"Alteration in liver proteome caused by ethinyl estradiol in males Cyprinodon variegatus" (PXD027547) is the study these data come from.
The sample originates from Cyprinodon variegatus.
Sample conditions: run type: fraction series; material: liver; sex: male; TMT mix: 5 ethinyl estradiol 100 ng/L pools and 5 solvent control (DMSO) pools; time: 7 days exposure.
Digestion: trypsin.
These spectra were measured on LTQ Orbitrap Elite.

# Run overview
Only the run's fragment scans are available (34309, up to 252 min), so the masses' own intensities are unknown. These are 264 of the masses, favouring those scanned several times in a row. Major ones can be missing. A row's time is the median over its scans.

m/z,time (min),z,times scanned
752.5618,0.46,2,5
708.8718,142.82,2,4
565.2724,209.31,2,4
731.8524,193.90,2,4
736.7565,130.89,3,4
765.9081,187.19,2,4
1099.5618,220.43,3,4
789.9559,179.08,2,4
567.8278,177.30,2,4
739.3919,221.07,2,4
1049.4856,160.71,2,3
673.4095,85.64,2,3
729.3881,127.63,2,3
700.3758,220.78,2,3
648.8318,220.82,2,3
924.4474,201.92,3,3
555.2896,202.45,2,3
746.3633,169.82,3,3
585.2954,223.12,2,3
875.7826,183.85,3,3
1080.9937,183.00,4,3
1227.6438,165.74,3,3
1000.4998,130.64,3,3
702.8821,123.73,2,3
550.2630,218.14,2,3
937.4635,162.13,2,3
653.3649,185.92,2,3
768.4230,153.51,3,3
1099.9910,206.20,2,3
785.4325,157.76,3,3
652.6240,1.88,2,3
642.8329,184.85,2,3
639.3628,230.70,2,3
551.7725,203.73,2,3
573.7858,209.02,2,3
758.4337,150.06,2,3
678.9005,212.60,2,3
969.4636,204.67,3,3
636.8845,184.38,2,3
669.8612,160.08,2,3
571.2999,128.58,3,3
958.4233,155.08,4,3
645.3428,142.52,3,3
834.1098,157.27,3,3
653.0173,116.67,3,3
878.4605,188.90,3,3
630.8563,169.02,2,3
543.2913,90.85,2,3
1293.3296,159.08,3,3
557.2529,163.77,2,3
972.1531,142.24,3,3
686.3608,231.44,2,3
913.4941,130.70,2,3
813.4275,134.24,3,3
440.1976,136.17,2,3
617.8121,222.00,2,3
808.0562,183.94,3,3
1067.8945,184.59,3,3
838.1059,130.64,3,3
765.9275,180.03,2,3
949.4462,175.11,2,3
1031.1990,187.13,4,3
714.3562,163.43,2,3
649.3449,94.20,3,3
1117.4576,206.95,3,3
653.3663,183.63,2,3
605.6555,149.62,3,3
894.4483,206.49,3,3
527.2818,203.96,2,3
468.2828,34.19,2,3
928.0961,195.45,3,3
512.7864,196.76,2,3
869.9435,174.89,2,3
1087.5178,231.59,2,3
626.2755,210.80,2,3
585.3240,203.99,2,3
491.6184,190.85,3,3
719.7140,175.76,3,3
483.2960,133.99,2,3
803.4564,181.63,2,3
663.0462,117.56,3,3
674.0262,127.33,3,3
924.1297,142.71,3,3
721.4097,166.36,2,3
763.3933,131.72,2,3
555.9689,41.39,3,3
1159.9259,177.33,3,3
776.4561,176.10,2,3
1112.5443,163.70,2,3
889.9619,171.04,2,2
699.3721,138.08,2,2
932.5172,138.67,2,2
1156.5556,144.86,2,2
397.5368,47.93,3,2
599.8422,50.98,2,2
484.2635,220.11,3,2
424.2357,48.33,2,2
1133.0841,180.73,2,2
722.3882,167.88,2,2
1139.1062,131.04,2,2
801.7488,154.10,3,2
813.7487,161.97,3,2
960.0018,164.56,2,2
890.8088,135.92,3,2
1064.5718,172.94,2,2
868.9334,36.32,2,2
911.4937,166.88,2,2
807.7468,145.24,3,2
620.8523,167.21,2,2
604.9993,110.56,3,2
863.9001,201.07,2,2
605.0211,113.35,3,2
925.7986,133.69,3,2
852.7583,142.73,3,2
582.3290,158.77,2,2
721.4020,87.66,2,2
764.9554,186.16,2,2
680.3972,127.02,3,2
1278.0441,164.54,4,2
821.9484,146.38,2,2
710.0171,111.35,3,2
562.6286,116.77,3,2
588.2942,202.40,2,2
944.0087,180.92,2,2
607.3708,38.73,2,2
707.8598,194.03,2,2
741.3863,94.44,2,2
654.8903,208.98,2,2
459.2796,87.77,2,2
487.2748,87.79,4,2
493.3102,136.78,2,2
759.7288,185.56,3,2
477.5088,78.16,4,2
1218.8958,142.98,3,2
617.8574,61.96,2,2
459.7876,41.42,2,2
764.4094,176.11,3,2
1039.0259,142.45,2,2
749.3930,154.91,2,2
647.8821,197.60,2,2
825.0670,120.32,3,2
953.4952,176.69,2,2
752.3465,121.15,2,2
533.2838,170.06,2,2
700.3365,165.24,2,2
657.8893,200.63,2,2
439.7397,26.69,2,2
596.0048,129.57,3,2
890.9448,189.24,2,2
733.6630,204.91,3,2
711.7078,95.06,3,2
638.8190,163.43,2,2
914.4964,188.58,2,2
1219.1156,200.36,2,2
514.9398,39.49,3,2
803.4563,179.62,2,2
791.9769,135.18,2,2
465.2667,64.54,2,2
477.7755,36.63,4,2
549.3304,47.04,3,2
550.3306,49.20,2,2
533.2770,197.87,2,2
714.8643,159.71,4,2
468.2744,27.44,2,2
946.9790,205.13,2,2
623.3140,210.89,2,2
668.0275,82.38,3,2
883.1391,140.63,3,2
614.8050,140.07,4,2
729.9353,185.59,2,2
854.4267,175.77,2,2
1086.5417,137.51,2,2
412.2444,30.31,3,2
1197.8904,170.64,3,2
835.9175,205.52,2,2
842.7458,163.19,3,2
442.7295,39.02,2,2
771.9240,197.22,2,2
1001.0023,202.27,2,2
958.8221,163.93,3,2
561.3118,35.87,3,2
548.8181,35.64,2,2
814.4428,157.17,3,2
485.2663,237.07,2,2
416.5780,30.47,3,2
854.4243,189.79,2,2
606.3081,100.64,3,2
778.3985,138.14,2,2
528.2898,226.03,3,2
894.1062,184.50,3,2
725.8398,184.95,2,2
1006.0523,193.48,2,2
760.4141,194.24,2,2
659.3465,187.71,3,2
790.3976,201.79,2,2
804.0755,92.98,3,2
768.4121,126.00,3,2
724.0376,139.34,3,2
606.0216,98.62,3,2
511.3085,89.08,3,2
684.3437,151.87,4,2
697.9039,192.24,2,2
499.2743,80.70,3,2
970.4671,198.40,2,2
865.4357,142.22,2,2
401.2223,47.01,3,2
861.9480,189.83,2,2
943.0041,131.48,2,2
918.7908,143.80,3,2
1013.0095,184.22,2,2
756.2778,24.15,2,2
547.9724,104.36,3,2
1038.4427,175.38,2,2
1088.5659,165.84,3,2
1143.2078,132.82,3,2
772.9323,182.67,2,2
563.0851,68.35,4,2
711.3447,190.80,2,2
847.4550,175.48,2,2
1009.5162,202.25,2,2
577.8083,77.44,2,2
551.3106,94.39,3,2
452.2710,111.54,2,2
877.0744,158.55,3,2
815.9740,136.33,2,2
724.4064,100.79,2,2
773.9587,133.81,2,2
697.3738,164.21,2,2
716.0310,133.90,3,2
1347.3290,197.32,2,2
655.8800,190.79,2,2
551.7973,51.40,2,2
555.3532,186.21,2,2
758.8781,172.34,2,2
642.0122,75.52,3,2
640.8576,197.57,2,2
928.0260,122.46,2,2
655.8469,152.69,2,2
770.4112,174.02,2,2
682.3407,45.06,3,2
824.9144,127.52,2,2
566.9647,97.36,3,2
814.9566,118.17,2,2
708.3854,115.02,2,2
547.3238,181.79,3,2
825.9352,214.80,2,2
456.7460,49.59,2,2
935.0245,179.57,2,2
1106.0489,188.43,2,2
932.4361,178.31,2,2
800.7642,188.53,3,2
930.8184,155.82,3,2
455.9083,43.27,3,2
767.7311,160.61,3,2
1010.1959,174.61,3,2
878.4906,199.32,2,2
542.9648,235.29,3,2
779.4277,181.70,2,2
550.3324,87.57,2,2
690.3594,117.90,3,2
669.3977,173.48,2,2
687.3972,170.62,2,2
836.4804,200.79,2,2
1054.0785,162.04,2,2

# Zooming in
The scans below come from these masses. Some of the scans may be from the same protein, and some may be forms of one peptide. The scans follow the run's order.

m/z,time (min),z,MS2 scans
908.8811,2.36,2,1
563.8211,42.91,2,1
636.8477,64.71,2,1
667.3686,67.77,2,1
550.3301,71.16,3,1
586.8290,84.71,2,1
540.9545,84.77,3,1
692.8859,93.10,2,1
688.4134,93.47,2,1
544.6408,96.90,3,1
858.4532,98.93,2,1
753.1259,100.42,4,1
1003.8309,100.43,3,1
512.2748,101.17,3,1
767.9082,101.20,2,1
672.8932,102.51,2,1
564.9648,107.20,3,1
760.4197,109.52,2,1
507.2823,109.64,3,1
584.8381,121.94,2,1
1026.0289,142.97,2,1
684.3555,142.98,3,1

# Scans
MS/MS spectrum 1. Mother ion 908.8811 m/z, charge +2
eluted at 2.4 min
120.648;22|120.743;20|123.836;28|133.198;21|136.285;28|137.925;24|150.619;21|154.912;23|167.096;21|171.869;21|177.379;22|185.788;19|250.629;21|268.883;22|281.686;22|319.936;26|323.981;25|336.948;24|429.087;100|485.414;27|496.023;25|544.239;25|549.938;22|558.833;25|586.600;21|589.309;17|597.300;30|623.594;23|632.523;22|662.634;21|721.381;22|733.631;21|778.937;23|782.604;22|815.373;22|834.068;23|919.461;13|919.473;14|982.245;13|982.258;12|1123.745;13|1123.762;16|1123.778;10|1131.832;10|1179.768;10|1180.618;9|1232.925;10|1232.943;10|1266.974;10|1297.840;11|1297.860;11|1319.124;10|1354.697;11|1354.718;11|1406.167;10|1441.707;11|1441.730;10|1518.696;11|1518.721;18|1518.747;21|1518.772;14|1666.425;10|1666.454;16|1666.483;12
Fragment assignments: nothing assigned
Suggested sequence: no confident match

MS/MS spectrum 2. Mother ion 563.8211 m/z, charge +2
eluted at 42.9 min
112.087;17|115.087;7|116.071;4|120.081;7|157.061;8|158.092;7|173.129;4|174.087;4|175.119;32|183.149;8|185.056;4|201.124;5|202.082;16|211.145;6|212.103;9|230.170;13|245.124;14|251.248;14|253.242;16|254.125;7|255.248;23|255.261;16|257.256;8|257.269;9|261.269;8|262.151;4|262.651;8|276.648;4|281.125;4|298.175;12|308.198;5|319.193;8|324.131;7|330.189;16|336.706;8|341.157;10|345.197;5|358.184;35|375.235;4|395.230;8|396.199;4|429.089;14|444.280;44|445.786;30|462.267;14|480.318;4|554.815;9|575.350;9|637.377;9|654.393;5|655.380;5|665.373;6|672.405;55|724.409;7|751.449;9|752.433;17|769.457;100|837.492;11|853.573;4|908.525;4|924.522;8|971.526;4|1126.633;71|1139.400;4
Fragment assignments: y1 at 175.12, y2 at 262.15, y3 at 375.24, y4 at 462.27, y5 at 575.35, y6 at 672.41, y6^2 at 336.71, y7 at 769.46, b2 at 202.08, b3 at 358.18, b5^2 at 276.65, b6 at 665.37, y1-NH3 at 158.09, y2-NH3 at 245.12, y6-H2O at 654.39, y6-NH3 at 655.38, y7-H2O at 751.45, y7-NH3 at 752.43, y8-NH3 at 908.53, b2-NH3 at 185.06, b3-NH3 at 341.16, a2 at 174.09, a3 at 330.19, a6 at 637.38, precursor-H2O^2 at 554.82, precursor at 1126.63, internal IS-CO at 173.13, internal PI-CO at 183.15, internal IS at 201.12, internal PI at 211.15, internal PIS at 298.18, internal PPI at 308.20, internal PPIS at 395.23, immonium R-NH3 at 112.09
Suggested sequence: SNRPPISISR (99%)

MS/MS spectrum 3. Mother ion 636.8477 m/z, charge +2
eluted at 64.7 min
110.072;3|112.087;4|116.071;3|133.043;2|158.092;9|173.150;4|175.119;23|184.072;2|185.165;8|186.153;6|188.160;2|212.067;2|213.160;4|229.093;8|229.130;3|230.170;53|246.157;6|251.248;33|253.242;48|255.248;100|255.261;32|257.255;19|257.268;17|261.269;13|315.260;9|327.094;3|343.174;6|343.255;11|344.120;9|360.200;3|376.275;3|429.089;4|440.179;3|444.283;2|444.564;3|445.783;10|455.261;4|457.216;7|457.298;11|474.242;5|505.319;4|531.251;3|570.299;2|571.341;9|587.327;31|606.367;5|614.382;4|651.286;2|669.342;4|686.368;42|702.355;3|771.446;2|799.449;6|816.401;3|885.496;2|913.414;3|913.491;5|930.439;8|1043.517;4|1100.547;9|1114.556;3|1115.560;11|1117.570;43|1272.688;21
Fragment assignments: y1 at 175.12, y2 at 246.16, y3 at 360.20, y4 at 474.24, y5 at 587.33, y6 at 702.36, y7 at 816.40, y8 at 930.44, b1 at 343.26, b2 at 457.30, b3 at 571.34, b4 at 686.37, b5 at 799.45, b6 at 913.49, y1-NH3 at 158.09, y2-NH3 at 229.13, y3-NH3 at 343.17, y4-NH3 at 457.22, y5-NH3 at 570.30, y8-NH3 at 913.41, b4-NH3 at 669.34, a1 at 315.26, a6 at 885.50, precursor at 1272.69, internal NND at 344.12, immonium R-NH3 at 112.09, intact tag at 230.17
Suggested sequence: (tmt)-LNNDLNNAR (99%)

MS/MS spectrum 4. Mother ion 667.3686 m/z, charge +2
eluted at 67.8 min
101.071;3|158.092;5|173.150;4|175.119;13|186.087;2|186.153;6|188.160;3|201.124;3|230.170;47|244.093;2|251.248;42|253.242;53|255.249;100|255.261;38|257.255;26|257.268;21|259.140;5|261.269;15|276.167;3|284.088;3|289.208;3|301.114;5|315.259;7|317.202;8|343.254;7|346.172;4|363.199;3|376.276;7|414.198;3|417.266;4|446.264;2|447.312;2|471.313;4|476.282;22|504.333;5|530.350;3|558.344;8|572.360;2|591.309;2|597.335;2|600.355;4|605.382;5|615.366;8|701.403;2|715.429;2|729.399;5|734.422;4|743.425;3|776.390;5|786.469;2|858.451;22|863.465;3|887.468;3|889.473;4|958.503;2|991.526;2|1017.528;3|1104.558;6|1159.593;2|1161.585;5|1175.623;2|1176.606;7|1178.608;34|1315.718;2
Fragment assignments: y1 at 175.12, y2 at 276.17, y3 at 363.20, y4 at 476.28, y5 at 591.31, y7 at 776.39, y8 at 889.47, y9 at 1017.53, b1 at 317.20, b3 at 558.34, b4 at 615.37, b5 at 743.43, b6 at 858.45, y1-NH3 at 158.09, y2-NH3 at 259.14, y3-NH3 at 346.17, a1 at 289.21, a2 at 417.27, a3 at 530.35, a5 at 715.43, internal GQD at 301.11, internal LGQD at 414.20, immonium Q at 101.07, intact tag at 230.17
Suggested sequence: (tmt)-SQLGQDISTR (99%)
Further peaks fit a co-eluting peptide: (tmt)-LQEETGAK(tmt), 2+, precursor 667.39. Ions: y1 at 376.28, y2 at 447.31, b2 at 471.31, y3 at 504.33, b3 at 600.36, y4 at 605.38, b4 at 729.40, y5 at 734.42, y6 at 863.47, b6 at 887.47, b7 at 958.50, y7 at 991.53

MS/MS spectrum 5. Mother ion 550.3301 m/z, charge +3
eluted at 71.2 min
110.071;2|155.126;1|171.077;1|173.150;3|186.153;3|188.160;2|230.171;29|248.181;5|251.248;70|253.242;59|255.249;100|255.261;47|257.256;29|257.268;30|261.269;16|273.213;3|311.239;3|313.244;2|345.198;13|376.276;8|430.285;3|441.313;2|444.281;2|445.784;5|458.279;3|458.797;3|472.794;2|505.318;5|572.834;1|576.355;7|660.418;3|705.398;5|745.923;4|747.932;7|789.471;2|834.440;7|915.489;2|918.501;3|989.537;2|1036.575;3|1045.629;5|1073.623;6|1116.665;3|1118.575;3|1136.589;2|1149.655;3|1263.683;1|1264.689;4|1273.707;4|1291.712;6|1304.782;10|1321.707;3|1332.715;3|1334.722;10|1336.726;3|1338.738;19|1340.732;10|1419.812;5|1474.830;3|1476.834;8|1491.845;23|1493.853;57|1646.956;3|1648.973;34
Fragment assignments: y1 at 376.28, y2 at 505.32, y3 at 576.36, y4 at 705.40, y5 at 834.44, y7 at 1304.78, b1 at 345.20, b2 at 458.28, b4^2 at 472.79, b5 at 1073.62, b6^2 at 572.83, b7 at 1273.71, a2 at 430.29, a5 at 1045.63, precursor at 1648.97, intact tag at 230.17
Suggested sequence: (tmt)-DIK(tmt)EEAEK(tmt) (90%)

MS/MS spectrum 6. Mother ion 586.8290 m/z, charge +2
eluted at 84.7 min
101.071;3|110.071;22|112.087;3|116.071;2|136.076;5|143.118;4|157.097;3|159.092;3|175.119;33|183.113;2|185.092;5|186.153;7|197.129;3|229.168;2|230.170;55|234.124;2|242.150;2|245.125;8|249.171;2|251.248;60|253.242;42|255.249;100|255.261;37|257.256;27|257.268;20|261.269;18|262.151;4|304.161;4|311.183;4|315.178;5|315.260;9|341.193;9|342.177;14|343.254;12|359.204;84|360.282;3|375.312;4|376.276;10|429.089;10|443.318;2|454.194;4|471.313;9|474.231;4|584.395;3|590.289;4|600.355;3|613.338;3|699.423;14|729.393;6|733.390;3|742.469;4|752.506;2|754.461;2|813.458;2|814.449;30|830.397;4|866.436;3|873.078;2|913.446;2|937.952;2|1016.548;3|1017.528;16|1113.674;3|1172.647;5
Fragment assignments: y1 at 175.12, y2 at 262.15, y3 at 359.20, y4 at 474.23, y7 at 830.40, b1 at 343.25, b2 at 471.31, b3 at 584.40, b4 at 699.42, b5 at 814.45, y2-NH3 at 245.13, y3-H2O at 341.19, y3-NH3 at 342.18, a1 at 315.26, a2 at 443.32, precursor at 1172.65, immonium Q at 101.07, immonium R-NH3 at 112.09, intact tag at 230.17
Suggested sequence: (tmt)-LQLDDPSR (99%)

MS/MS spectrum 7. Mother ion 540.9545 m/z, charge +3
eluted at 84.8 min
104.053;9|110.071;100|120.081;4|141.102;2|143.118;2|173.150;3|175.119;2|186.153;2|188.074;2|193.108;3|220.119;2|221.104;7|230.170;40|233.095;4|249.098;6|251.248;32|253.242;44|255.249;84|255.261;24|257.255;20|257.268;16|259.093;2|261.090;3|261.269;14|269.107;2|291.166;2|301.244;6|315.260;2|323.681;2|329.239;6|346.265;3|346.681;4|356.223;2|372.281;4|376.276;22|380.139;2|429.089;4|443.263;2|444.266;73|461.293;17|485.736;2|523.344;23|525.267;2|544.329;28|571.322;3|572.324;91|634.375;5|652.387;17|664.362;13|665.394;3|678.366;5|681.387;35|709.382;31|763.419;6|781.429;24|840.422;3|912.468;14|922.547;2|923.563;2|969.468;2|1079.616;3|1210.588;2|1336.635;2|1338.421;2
Fragment assignments: y1 at 376.28, y2 at 523.34, y3 at 652.39, y4 at 781.43, y5 at 912.47, y6^2 at 525.27, b1 at 329.24, b2 at 444.27, b3 at 572.32, b4 at 709.38, b5 at 840.42, b6 at 969.47, y3-H2O at 634.38, y4-H2O at 763.42, b4-NH3^2 at 346.68, a1 at 301.24, a3 at 544.33, a4 at 681.39, internal ME-CO at 233.10, internal EE at 259.09, internal ME at 261.09, internal HM at 269.11, immonium M at 104.05, immonium H at 110.07, immonium F at 120.08, intact tag at 230.17
Suggested sequence: (tmt)-VDQHMEEFK(tmt) (99%)

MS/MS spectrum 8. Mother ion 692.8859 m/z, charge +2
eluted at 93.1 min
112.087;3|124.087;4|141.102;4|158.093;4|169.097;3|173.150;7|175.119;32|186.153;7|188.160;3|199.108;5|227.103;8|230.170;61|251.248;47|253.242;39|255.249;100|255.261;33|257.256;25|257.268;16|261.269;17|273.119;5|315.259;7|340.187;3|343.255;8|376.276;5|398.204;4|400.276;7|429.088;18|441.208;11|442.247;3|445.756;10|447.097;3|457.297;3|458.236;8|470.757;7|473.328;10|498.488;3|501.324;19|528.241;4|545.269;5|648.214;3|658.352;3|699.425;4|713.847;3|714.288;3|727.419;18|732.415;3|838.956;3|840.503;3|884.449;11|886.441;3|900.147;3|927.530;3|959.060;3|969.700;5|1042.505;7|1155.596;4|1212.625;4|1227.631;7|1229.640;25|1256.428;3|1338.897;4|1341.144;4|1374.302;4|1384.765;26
Fragment assignments: y1 at 175.12, y4 at 458.24, y5 at 545.27, y6 at 658.35, y8 at 884.45, b1 at 343.26, b2 at 400.28, b3 at 501.32, b5 at 727.42, b6 at 840.50, b7 at 927.53, y1-NH3 at 158.09, y2-NH3 at 273.12, y4-NH3 at 441.21, y5-NH3 at 528.24, a1 at 315.26, a3 at 473.33, a5 at 699.43, precursor at 1384.77, internal PEL at 340.19, immonium R-NH3 at 112.09, intact tag at 230.17
Suggested sequence: (tmt)-LGTPELSPADR (99%)

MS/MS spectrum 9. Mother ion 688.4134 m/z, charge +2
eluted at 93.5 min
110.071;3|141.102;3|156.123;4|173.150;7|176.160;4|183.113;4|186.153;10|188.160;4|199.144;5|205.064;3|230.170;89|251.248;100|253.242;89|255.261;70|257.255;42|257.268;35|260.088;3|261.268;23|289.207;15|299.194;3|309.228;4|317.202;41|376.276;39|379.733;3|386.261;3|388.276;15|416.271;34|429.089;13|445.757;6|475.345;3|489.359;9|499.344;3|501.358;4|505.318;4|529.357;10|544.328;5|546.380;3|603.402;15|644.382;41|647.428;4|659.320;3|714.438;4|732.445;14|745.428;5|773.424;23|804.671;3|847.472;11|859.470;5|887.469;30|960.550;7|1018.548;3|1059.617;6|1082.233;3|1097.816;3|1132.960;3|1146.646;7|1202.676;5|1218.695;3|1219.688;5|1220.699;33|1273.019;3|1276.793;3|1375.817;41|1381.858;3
Fragment assignments: y1 at 376.28, y2 at 489.36, y3 at 603.40, y4 at 732.45, y5 at 847.47, y6 at 960.55, y7 at 1059.62, b1 at 317.20, b2 at 416.27, b3 at 529.36, b4 at 644.38, b5 at 773.42, b6 at 887.47, y4-H2O at 714.44, a1 at 289.21, a2 at 388.28, a3 at 501.36, a5 at 745.43, a6 at 859.47, precursor at 1375.82, intact tag at 230.17
Suggested sequence: (tmt)-SVIDENIK(tmt) (99%)

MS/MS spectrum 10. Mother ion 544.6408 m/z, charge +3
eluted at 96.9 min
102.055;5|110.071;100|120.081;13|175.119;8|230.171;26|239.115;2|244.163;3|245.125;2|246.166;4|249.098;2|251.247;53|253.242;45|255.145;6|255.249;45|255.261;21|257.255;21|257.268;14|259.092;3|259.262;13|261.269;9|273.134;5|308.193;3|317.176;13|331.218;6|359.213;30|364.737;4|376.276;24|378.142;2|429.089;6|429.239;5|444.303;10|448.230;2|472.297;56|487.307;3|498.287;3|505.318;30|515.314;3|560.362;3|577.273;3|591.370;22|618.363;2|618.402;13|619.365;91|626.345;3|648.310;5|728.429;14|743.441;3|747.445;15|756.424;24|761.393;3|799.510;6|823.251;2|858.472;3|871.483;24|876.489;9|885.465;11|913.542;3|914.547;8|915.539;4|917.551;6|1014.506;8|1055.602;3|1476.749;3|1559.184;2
Fragment assignments: y1 at 376.28, y2 at 505.32, y3 at 618.40, y4 at 747.45, y5 at 876.49, b1 at 359.21, b2 at 472.30, b3 at 619.37, b4 at 756.42, b5 at 885.47, b6 at 1014.51, y2-H2O at 487.31, y5-H2O at 858.47, a1 at 331.22, a2 at 444.30, a3 at 591.37, a4 at 728.43, internal EE at 259.09, immonium E at 102.06, immonium H at 110.07, immonium F at 120.08, intact tag at 230.17
Suggested sequence: (tmt)-ELFHEEIEK(tmt) (99%)

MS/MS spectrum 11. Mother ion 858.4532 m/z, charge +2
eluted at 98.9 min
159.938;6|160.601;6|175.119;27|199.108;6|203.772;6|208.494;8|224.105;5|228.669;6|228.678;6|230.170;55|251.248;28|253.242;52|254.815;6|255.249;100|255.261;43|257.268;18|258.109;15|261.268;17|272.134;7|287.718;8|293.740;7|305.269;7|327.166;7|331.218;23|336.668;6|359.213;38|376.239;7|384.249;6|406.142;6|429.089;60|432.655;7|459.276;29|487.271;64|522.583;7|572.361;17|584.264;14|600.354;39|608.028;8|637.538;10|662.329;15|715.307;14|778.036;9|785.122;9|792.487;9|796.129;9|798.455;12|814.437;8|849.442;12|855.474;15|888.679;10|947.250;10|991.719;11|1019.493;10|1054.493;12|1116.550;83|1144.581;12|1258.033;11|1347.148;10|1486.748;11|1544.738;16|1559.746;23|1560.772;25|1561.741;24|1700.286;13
Fragment assignments: y1 at 175.12, y5 at 662.33, y9 at 1019.49, y10 at 1116.55, b1 at 359.21, b2 at 487.27, b3 at 600.35, b5 at 798.46, b6 at 855.47, y2-NH3 at 272.13, a1 at 331.22, a2 at 459.28, a3 at 572.36, precursor-H2O^2 at 849.44, internal PTGA at 327.17, internal PTGAQE at 584.26, intact tag at 230.17
Suggested sequence: (tmt)-EQLPTGAQEMINR (99%)

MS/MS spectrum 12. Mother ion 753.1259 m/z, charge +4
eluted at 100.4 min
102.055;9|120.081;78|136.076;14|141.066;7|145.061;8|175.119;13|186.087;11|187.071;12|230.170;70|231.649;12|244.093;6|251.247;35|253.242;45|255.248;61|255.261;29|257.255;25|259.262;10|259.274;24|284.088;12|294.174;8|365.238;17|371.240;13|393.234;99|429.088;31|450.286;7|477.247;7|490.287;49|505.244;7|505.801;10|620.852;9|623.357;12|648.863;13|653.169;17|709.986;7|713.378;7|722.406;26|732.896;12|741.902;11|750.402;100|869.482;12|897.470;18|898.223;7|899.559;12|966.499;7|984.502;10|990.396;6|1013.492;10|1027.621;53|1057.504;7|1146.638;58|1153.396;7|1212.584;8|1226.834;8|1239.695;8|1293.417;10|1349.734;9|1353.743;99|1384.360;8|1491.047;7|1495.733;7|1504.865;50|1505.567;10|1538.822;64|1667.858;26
Fragment assignments: y1 at 175.12, y3 at 371.24, y6 at 899.56, y6^2 at 450.29, y7 at 1027.62, y9 at 1239.70, y10^2 at 648.86, y11 at 1353.74, y13 at 1538.82, y14 at 1667.86, y18^2 at 1013.49, b1 at 393.23, b2 at 490.29, b4 at 750.40, b5 at 897.47, b6 at 984.50, y7-NH3^2 at 505.80, y12-NH3^2 at 732.90, b6-H2O at 966.50, a1 at 365.24, a4 at 722.41, internal SG at 145.06, internal GQ at 186.09, internal GE at 187.07, internal DQ at 244.09, internal PPYF at 505.24, immonium E at 102.06, immonium F at 120.08, immonium Y at 136.08, intact tag at 230.17
Suggested sequence: (tmt)-YPPYFSGEGDEGQGGPDQGNK(tmt)PVR (99%)

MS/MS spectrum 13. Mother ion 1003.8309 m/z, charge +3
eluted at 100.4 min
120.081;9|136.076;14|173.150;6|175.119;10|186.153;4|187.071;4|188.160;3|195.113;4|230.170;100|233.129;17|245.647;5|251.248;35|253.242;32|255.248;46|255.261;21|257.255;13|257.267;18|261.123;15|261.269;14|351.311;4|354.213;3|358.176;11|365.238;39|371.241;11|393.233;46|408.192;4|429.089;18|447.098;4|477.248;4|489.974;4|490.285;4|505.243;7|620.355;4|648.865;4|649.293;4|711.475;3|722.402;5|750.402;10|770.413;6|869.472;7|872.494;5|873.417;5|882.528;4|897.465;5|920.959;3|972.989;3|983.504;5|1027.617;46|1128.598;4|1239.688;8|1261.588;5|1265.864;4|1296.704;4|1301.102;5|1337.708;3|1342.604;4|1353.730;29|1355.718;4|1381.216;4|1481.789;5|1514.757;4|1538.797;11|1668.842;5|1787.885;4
Same neutral mass as scan 12, at another charge and at about the same time. Shared peaks include scan 12's b5, y1, y3, y7, y9, y10^2, y11 and y13.
Fragment assignments: y1 at 175.12, y3 at 371.24, y7 at 1027.62, y9 at 1239.69, y9^2 at 620.36, y10 at 1296.70, y10^2 at 648.87, y11 at 1353.73, y12 at 1481.79, y13 at 1538.80, b1 at 393.23, b2 at 490.29, b4 at 750.40, b5 at 897.47, b10 at 1342.60, y3-NH3 at 354.21, y4-NH3 at 711.48, y6-NH3 at 882.53, a1 at 365.24, a4 at 722.40, a5 at 869.47, internal PPY at 358.18, internal PYF at 408.19, internal PPYF at 505.24, internal PPYFSG at 649.29, immonium F at 120.08, immonium Y at 136.08, intact tag at 230.17
Suggested sequence: (tmt)-YPPYFSGEGDEGQGGPDQGNK(tmt)PVR (99%)

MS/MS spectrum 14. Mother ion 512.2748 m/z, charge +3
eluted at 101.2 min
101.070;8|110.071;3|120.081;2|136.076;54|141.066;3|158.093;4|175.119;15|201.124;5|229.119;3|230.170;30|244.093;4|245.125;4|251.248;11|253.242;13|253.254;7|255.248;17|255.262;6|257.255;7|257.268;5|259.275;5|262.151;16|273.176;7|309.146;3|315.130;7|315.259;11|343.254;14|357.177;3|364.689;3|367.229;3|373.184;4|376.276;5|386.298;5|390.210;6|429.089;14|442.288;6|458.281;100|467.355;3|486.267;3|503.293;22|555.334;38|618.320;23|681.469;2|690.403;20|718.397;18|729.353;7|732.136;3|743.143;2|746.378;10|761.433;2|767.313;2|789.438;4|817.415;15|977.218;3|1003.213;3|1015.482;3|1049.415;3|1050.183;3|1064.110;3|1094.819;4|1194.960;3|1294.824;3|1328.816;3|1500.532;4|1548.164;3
Fragment assignments: y1 at 175.12, y2 at 262.15, y3 at 390.21, y4 at 503.29, y5 at 618.32, y6 at 746.38, y7 at 817.42, b1 at 343.25, b2 at 458.28, b3 at 555.33, b4 at 718.40, b5 at 789.44, y1-NH3 at 158.09, y2-NH3 at 245.13, y3-NH3 at 373.18, y4-NH3 at 486.27, y6-NH3 at 729.35, y6-H2O^2 at 364.69, a1 at 315.26, a4 at 690.40, internal DL-CO at 201.12, internal DL at 229.12, internal QD at 244.09, internal AQD at 315.13, internal QDL at 357.18, immonium Q at 101.07, immonium Y at 136.08, intact tag at 230.17
Suggested sequence: (tmt)-LDPYAQDLQSR (99%)

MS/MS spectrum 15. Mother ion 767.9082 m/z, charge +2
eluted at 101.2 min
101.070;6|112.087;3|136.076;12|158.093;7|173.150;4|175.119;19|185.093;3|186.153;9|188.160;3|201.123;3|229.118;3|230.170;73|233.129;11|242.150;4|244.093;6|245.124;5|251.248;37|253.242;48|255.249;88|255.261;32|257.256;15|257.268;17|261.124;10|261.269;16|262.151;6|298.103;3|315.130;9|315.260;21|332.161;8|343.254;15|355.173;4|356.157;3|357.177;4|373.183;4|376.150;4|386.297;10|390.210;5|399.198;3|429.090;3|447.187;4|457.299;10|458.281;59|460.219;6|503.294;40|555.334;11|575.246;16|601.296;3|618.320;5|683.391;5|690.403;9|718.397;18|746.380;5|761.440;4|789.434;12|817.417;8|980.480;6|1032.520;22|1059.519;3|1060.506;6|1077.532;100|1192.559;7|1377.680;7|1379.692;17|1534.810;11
The same neutral mass as scan 14, at another charge and at about the same time. Recurring here: that scan's b5, y1, y2, y3, y4, y5, y6 and y7.
Fragment assignments: y1 at 175.12, y2 at 262.15, y3 at 390.21, y4 at 503.29, y5 at 618.32, y6 at 746.38, y7 at 817.42, y8 at 980.48, y9 at 1077.53, y10 at 1192.56, b1 at 343.25, b2 at 458.28, b3 at 555.33, b4 at 718.40, b5 at 789.43, b7 at 1032.52, y1-NH3 at 158.09, y2-NH3 at 245.12, y3-NH3 at 373.18, y5-NH3 at 601.30, y9-H2O at 1059.52, y9-NH3 at 1060.51, a1 at 315.26, a4 at 690.40, a5 at 761.44, precursor at 1534.81, internal DL-CO at 201.12, internal DL at 229.12, internal PY-CO at 233.13, internal LQ at 242.15, internal QD at 244.09, internal PY at 261.12, internal AQD at 315.13, internal PYA at 332.16, internal QDL at 357.18, internal DPY at 376.15, internal DPYA at 447.19, internal PYAQ at 460.22, internal PYAQD at 575.25, immonium Q at 101.07, immonium R-NH3 at 112.09, immonium Y at 136.08, intact tag at 230.17
Suggested sequence: (tmt)-LDPYAQDLQSR (99%)

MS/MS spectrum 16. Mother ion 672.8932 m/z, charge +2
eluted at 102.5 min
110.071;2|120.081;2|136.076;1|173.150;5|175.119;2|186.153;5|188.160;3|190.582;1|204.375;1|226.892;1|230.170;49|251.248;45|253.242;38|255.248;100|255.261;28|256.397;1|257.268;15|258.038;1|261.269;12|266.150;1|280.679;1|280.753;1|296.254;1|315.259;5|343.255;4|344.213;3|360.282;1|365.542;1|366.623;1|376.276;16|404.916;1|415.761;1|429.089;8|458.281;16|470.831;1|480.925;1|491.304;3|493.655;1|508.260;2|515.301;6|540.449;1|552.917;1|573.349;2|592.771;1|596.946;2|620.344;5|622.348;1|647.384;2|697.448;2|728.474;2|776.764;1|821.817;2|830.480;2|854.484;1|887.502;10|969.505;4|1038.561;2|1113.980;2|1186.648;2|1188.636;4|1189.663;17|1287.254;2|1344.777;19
Fragment assignments: y1 at 376.28, y2 at 491.30, y3 at 620.34, y5 at 830.48, y6 at 887.50, b1 at 343.26, b2 at 458.28, b3 at 515.30, b6 at 854.48, b7 at 969.51, a1 at 315.26, precursor at 1344.78, intact tag at 230.17
Suggested sequence: (tmt)-LDGPLEDK(tmt) (99%)

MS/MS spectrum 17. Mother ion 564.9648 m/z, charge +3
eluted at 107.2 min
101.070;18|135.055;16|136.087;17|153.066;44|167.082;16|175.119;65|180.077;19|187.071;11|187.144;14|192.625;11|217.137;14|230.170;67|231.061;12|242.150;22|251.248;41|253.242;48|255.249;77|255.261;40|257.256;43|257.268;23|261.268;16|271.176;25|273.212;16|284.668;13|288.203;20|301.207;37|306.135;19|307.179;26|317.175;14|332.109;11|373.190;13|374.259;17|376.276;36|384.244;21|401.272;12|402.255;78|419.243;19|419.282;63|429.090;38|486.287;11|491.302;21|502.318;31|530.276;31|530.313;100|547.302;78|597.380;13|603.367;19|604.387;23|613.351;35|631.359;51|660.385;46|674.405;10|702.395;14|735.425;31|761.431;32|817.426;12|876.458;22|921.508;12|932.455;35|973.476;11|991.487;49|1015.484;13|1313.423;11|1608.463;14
Fragment assignments: y1 at 175.12, y2 at 288.20, y3 at 419.24, y4 at 547.30, y5 at 660.39, y6 at 761.43, y7 at 876.46, y8 at 991.49, b1 at 301.21, b2 at 402.26, b3 at 530.31, b4 at 631.36, b5 at 702.40, b6 at 817.43, b7 at 932.46, y2-NH3 at 271.18, y4-NH3 at 530.28, y8-H2O at 973.48, b2-H2O at 384.24, b4-H2O at 613.35, b8-H2O at 1015.48, a1 at 273.21, a2 at 374.26, a3 at 502.32, a4 at 603.37, a5 at 674.41, internal AD at 187.07, internal DD at 231.06, internal LQ at 242.15, internal DDT at 332.11, internal LQM at 373.19, immonium Q at 101.07, intact tag at 230.17
Suggested sequence: (tmt)-ATQTADDTLQMIR (99%)

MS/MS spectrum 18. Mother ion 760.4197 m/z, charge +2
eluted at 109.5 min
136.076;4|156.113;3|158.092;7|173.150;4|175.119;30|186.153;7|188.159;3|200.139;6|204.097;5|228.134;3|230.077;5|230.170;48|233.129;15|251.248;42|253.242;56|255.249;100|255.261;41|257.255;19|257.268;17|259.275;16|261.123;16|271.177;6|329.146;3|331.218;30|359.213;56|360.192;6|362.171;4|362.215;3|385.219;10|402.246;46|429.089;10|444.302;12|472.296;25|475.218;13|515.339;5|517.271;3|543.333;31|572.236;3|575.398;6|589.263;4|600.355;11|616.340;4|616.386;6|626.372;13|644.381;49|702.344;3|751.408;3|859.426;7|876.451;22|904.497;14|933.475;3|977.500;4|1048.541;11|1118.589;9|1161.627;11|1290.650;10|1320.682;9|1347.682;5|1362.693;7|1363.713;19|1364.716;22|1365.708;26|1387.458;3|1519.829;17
Fragment assignments: y1 at 175.12, y3 at 402.25, y4 at 517.27, y5 at 616.34, y7 at 876.45, y8 at 977.50, y9 at 1048.54, y10 at 1161.63, b1 at 359.21, b2 at 472.30, b3 at 543.33, b4 at 644.38, b6 at 904.50, b8 at 1118.59, y1-NH3 at 158.09, y2-NH3 at 271.18, y3-NH3 at 385.22, y7-NH3 at 859.43, b4-H2O at 626.37, a1 at 331.22, a2 at 444.30, a3 at 515.34, a4 at 616.39, precursor-H2O^2 at 751.41, precursor at 1519.83, internal NL-CO at 200.14, internal NL at 228.13, internal DN at 230.08, internal PY-CO at 233.13, internal PY at 261.12, internal VDN at 329.15, internal PYV at 360.19, internal TPY at 362.17, internal PYVD at 475.22, internal PYVDN at 589.26, internal PYVDNL at 702.34, immonium Y at 136.08, intact tag at 230.17
Suggested sequence: (tmt)-EIATPYVDNLR (99%)

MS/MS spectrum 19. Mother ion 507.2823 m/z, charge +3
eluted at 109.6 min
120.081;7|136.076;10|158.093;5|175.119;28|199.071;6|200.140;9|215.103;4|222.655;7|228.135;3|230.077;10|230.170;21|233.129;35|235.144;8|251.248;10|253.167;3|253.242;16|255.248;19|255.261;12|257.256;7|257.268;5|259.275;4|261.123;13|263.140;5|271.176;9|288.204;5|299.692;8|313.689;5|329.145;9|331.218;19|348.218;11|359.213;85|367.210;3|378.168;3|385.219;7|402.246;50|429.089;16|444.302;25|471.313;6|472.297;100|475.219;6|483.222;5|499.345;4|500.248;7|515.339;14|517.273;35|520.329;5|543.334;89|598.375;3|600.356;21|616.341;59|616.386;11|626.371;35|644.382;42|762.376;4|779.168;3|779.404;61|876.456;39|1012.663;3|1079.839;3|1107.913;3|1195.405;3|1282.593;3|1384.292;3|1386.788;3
The same neutral mass as scan 18, in a different charge state and at about the same time. Shared peaks include scan 18's b2, b3, b4, y1, y3, y4, y5 and y7.
Fragment assignments: y1 at 175.12, y2 at 288.20, y3 at 402.25, y4 at 517.27, y5 at 616.34, y6 at 779.40, y7 at 876.46, b1 at 359.21, b2 at 472.30, b3 at 543.33, b4 at 644.38, y1-NH3 at 158.09, y2-NH3 at 271.18, y3-NH3 at 385.22, y4-NH3 at 500.25, y6-NH3 at 762.38, b4-H2O at 626.37, a1 at 331.22, a2 at 444.30, a3 at 515.34, a4 at 616.39, internal NL-CO at 200.14, internal VD at 215.10, internal NL at 228.14, internal DN at 230.08, internal PY-CO at 233.13, internal YV-CO at 235.14, internal PY at 261.12, internal YV at 263.14, internal VDN at 329.15, internal YVD at 378.17, internal PYVD at 475.22, immonium Y at 136.08, intact tag at 230.17
Suggested sequence: (tmt)-EIATPYVDNLR (99%)

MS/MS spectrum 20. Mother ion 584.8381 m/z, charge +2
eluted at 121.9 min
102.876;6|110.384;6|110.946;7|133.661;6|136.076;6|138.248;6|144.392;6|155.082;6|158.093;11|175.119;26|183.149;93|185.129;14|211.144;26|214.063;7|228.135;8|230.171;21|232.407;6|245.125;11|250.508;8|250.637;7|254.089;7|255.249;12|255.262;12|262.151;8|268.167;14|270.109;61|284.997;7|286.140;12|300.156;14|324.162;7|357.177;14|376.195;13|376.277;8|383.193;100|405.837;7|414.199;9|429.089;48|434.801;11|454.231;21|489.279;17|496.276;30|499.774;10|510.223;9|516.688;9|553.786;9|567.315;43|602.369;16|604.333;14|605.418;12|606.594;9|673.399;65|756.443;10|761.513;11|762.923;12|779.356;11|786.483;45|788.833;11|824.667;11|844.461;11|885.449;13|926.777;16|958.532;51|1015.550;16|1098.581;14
Fragment assignments: nothing assigned
Suggested sequence: no reliable match

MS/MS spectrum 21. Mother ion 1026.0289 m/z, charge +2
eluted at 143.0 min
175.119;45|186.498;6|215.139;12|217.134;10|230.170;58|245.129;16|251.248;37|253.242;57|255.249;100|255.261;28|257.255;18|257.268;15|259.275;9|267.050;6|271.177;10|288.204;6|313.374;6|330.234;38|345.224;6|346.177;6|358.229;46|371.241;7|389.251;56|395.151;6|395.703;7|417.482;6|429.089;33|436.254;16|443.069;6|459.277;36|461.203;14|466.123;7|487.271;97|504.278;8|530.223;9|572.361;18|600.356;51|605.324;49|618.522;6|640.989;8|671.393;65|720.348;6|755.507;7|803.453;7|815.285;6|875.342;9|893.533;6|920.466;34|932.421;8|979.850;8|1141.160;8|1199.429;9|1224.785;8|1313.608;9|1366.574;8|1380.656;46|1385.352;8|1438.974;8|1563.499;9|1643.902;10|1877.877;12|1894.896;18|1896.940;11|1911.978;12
Fragment assignments: y1 at 175.12, y2 at 288.20, y3 at 389.25, y4 at 504.28, y5 at 605.32, y6 at 720.35, y8 at 920.47, y12 at 1380.66, b1 at 358.23, b2 at 487.27, b3 at 600.36, b4 at 671.39, y2-NH3 at 271.18, y3-H2O at 371.24, a1 at 330.23, a2 at 459.28, a3 at 572.36, internal TL at 215.14, internal PF-CO at 217.13, internal PF at 245.13, internal PFT at 346.18, internal PFTD at 461.20, intact tag at 230.17
Suggested sequence: (tmt)-QELAPFTDSLDTDTLR (99%)

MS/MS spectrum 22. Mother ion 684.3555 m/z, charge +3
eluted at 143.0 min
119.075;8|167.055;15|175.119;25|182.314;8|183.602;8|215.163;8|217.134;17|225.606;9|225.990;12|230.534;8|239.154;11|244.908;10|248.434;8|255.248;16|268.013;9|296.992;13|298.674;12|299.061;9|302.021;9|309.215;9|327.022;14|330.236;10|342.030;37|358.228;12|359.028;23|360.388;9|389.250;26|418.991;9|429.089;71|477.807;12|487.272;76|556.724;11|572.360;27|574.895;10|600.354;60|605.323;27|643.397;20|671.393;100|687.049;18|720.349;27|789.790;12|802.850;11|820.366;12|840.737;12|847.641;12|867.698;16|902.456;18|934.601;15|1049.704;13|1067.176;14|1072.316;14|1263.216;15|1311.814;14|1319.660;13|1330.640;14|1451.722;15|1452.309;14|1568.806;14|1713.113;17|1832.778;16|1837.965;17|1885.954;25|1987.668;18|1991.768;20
Same neutral mass as scan 21, in a different charge state and at about the same time. The peaks in common include scan 21's b1, b2, b3, b4, y1, y3, y5 and y6.
Fragment assignments: y1 at 175.12, y3 at 389.25, y5 at 605.32, y6 at 720.35, b1 at 358.23, b2 at 487.27, b3 at 600.35, b4 at 671.39, y8-H2O at 902.46, a1 at 330.24, a3 at 572.36, a4 at 643.40
Suggested sequence: (tmt)-QELAPFTDSLDTDTLR (99%)

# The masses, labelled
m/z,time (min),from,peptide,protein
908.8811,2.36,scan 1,unlabelled,-
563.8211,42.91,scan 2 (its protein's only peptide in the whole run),SNRPPISISR,Ribosomal protein L18 (A0A3Q2CMU1) (rests on one peptide)
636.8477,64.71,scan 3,(tmt)-LNNDLNNAR,Apolipoprotein A-I-like (A0A3Q2G1M8)
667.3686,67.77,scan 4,(tmt)-SQLGQDISTR,Apolipoprotein A-I-like (A0A3Q2G1M8)
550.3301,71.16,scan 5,(tmt)-DIK(tmt)EEAEK(tmt),Proteasome subunit alpha type (A0A3Q2CLV2)
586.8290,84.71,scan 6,(tmt)-LQLDDPSR,acetyl-CoA carboxylase (A0A3Q2C9J6)
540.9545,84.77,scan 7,(tmt)-VDQHMEEFK(tmt),Apolipoprotein A-I-like (A0A3Q2G1M8)
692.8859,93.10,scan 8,(tmt)-LGTPELSPADR,acetyl-CoA carboxylase (A0A3Q2C9J6)
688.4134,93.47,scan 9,(tmt)-SVIDENIK(tmt),acetyl-CoA carboxylase (A0A3Q2C9J6)
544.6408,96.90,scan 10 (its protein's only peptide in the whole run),(tmt)-ELFHEEIEK(tmt),"Cytochrome P450, family 2, subfamily N, polypeptide 13 (A0A3Q2GJ50) (rests on one peptide)"
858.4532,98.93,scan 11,(tmt)-EQLPTGAQEMINR,Apolipoprotein A-I-like (A0A3Q2G1M8)
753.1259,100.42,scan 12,(tmt)-YPPYFSGEGDEGQGGPDQGNK(tmt)PVR,Y box binding protein 1 (A0A3Q2DM49)
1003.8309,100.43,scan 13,(tmt)-YPPYFSGEGDEGQGGPDQGNK(tmt)PVR,Y box binding protein 1 (A0A3Q2DM49)
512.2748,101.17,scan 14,(tmt)-LDPYAQDLQSR,Apolipoprotein A-I-like (A0A3Q2G1M8)
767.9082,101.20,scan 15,(tmt)-LDPYAQDLQSR,Apolipoprotein A-I-like (A0A3Q2G1M8)
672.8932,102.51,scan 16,(tmt)-LDGPLEDK(tmt),acetyl-CoA carboxylase (A0A3Q2C9J6)
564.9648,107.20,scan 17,(tmt)-ATQTADDTLQMIR,Apolipoprotein A-I-like (A0A3Q2G1M8)
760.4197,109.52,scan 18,(tmt)-EIATPYVDNLR,Apolipoprotein A-I-like (A0A3Q2G1M8)
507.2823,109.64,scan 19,(tmt)-EIATPYVDNLR,Apolipoprotein A-I-like (A0A3Q2G1M8)
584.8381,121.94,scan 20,unlabelled,-
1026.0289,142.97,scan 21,(tmt)-QELAPFTDSLDTDTLR,Apolipoprotein A-I-like (A0A3Q2G1M8)
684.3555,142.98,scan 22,(tmt)-QELAPFTDSLDTDTLR,Apolipoprotein A-I-like (A0A3Q2G1M8)

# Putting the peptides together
- Scans 3, 4, 7, 11, 14, 15, 17, 18, 19, 21 and 22: 8 peptides of Apolipoprotein A-I-like (A0A3Q2G1M8). These scans cover residues 43-55, 57-66, 83-95, 107-115, 138-153, 189-197, 220-230 and 233-243 of its 255 residues.
- Scans 6, 8, 9 and 16: 4 peptides of acetyl-CoA carboxylase (A0A3Q2C9J6). These scans cover residues 39-46, 819-826, 2142-2152 and 2277-2284 of its 2338 residues.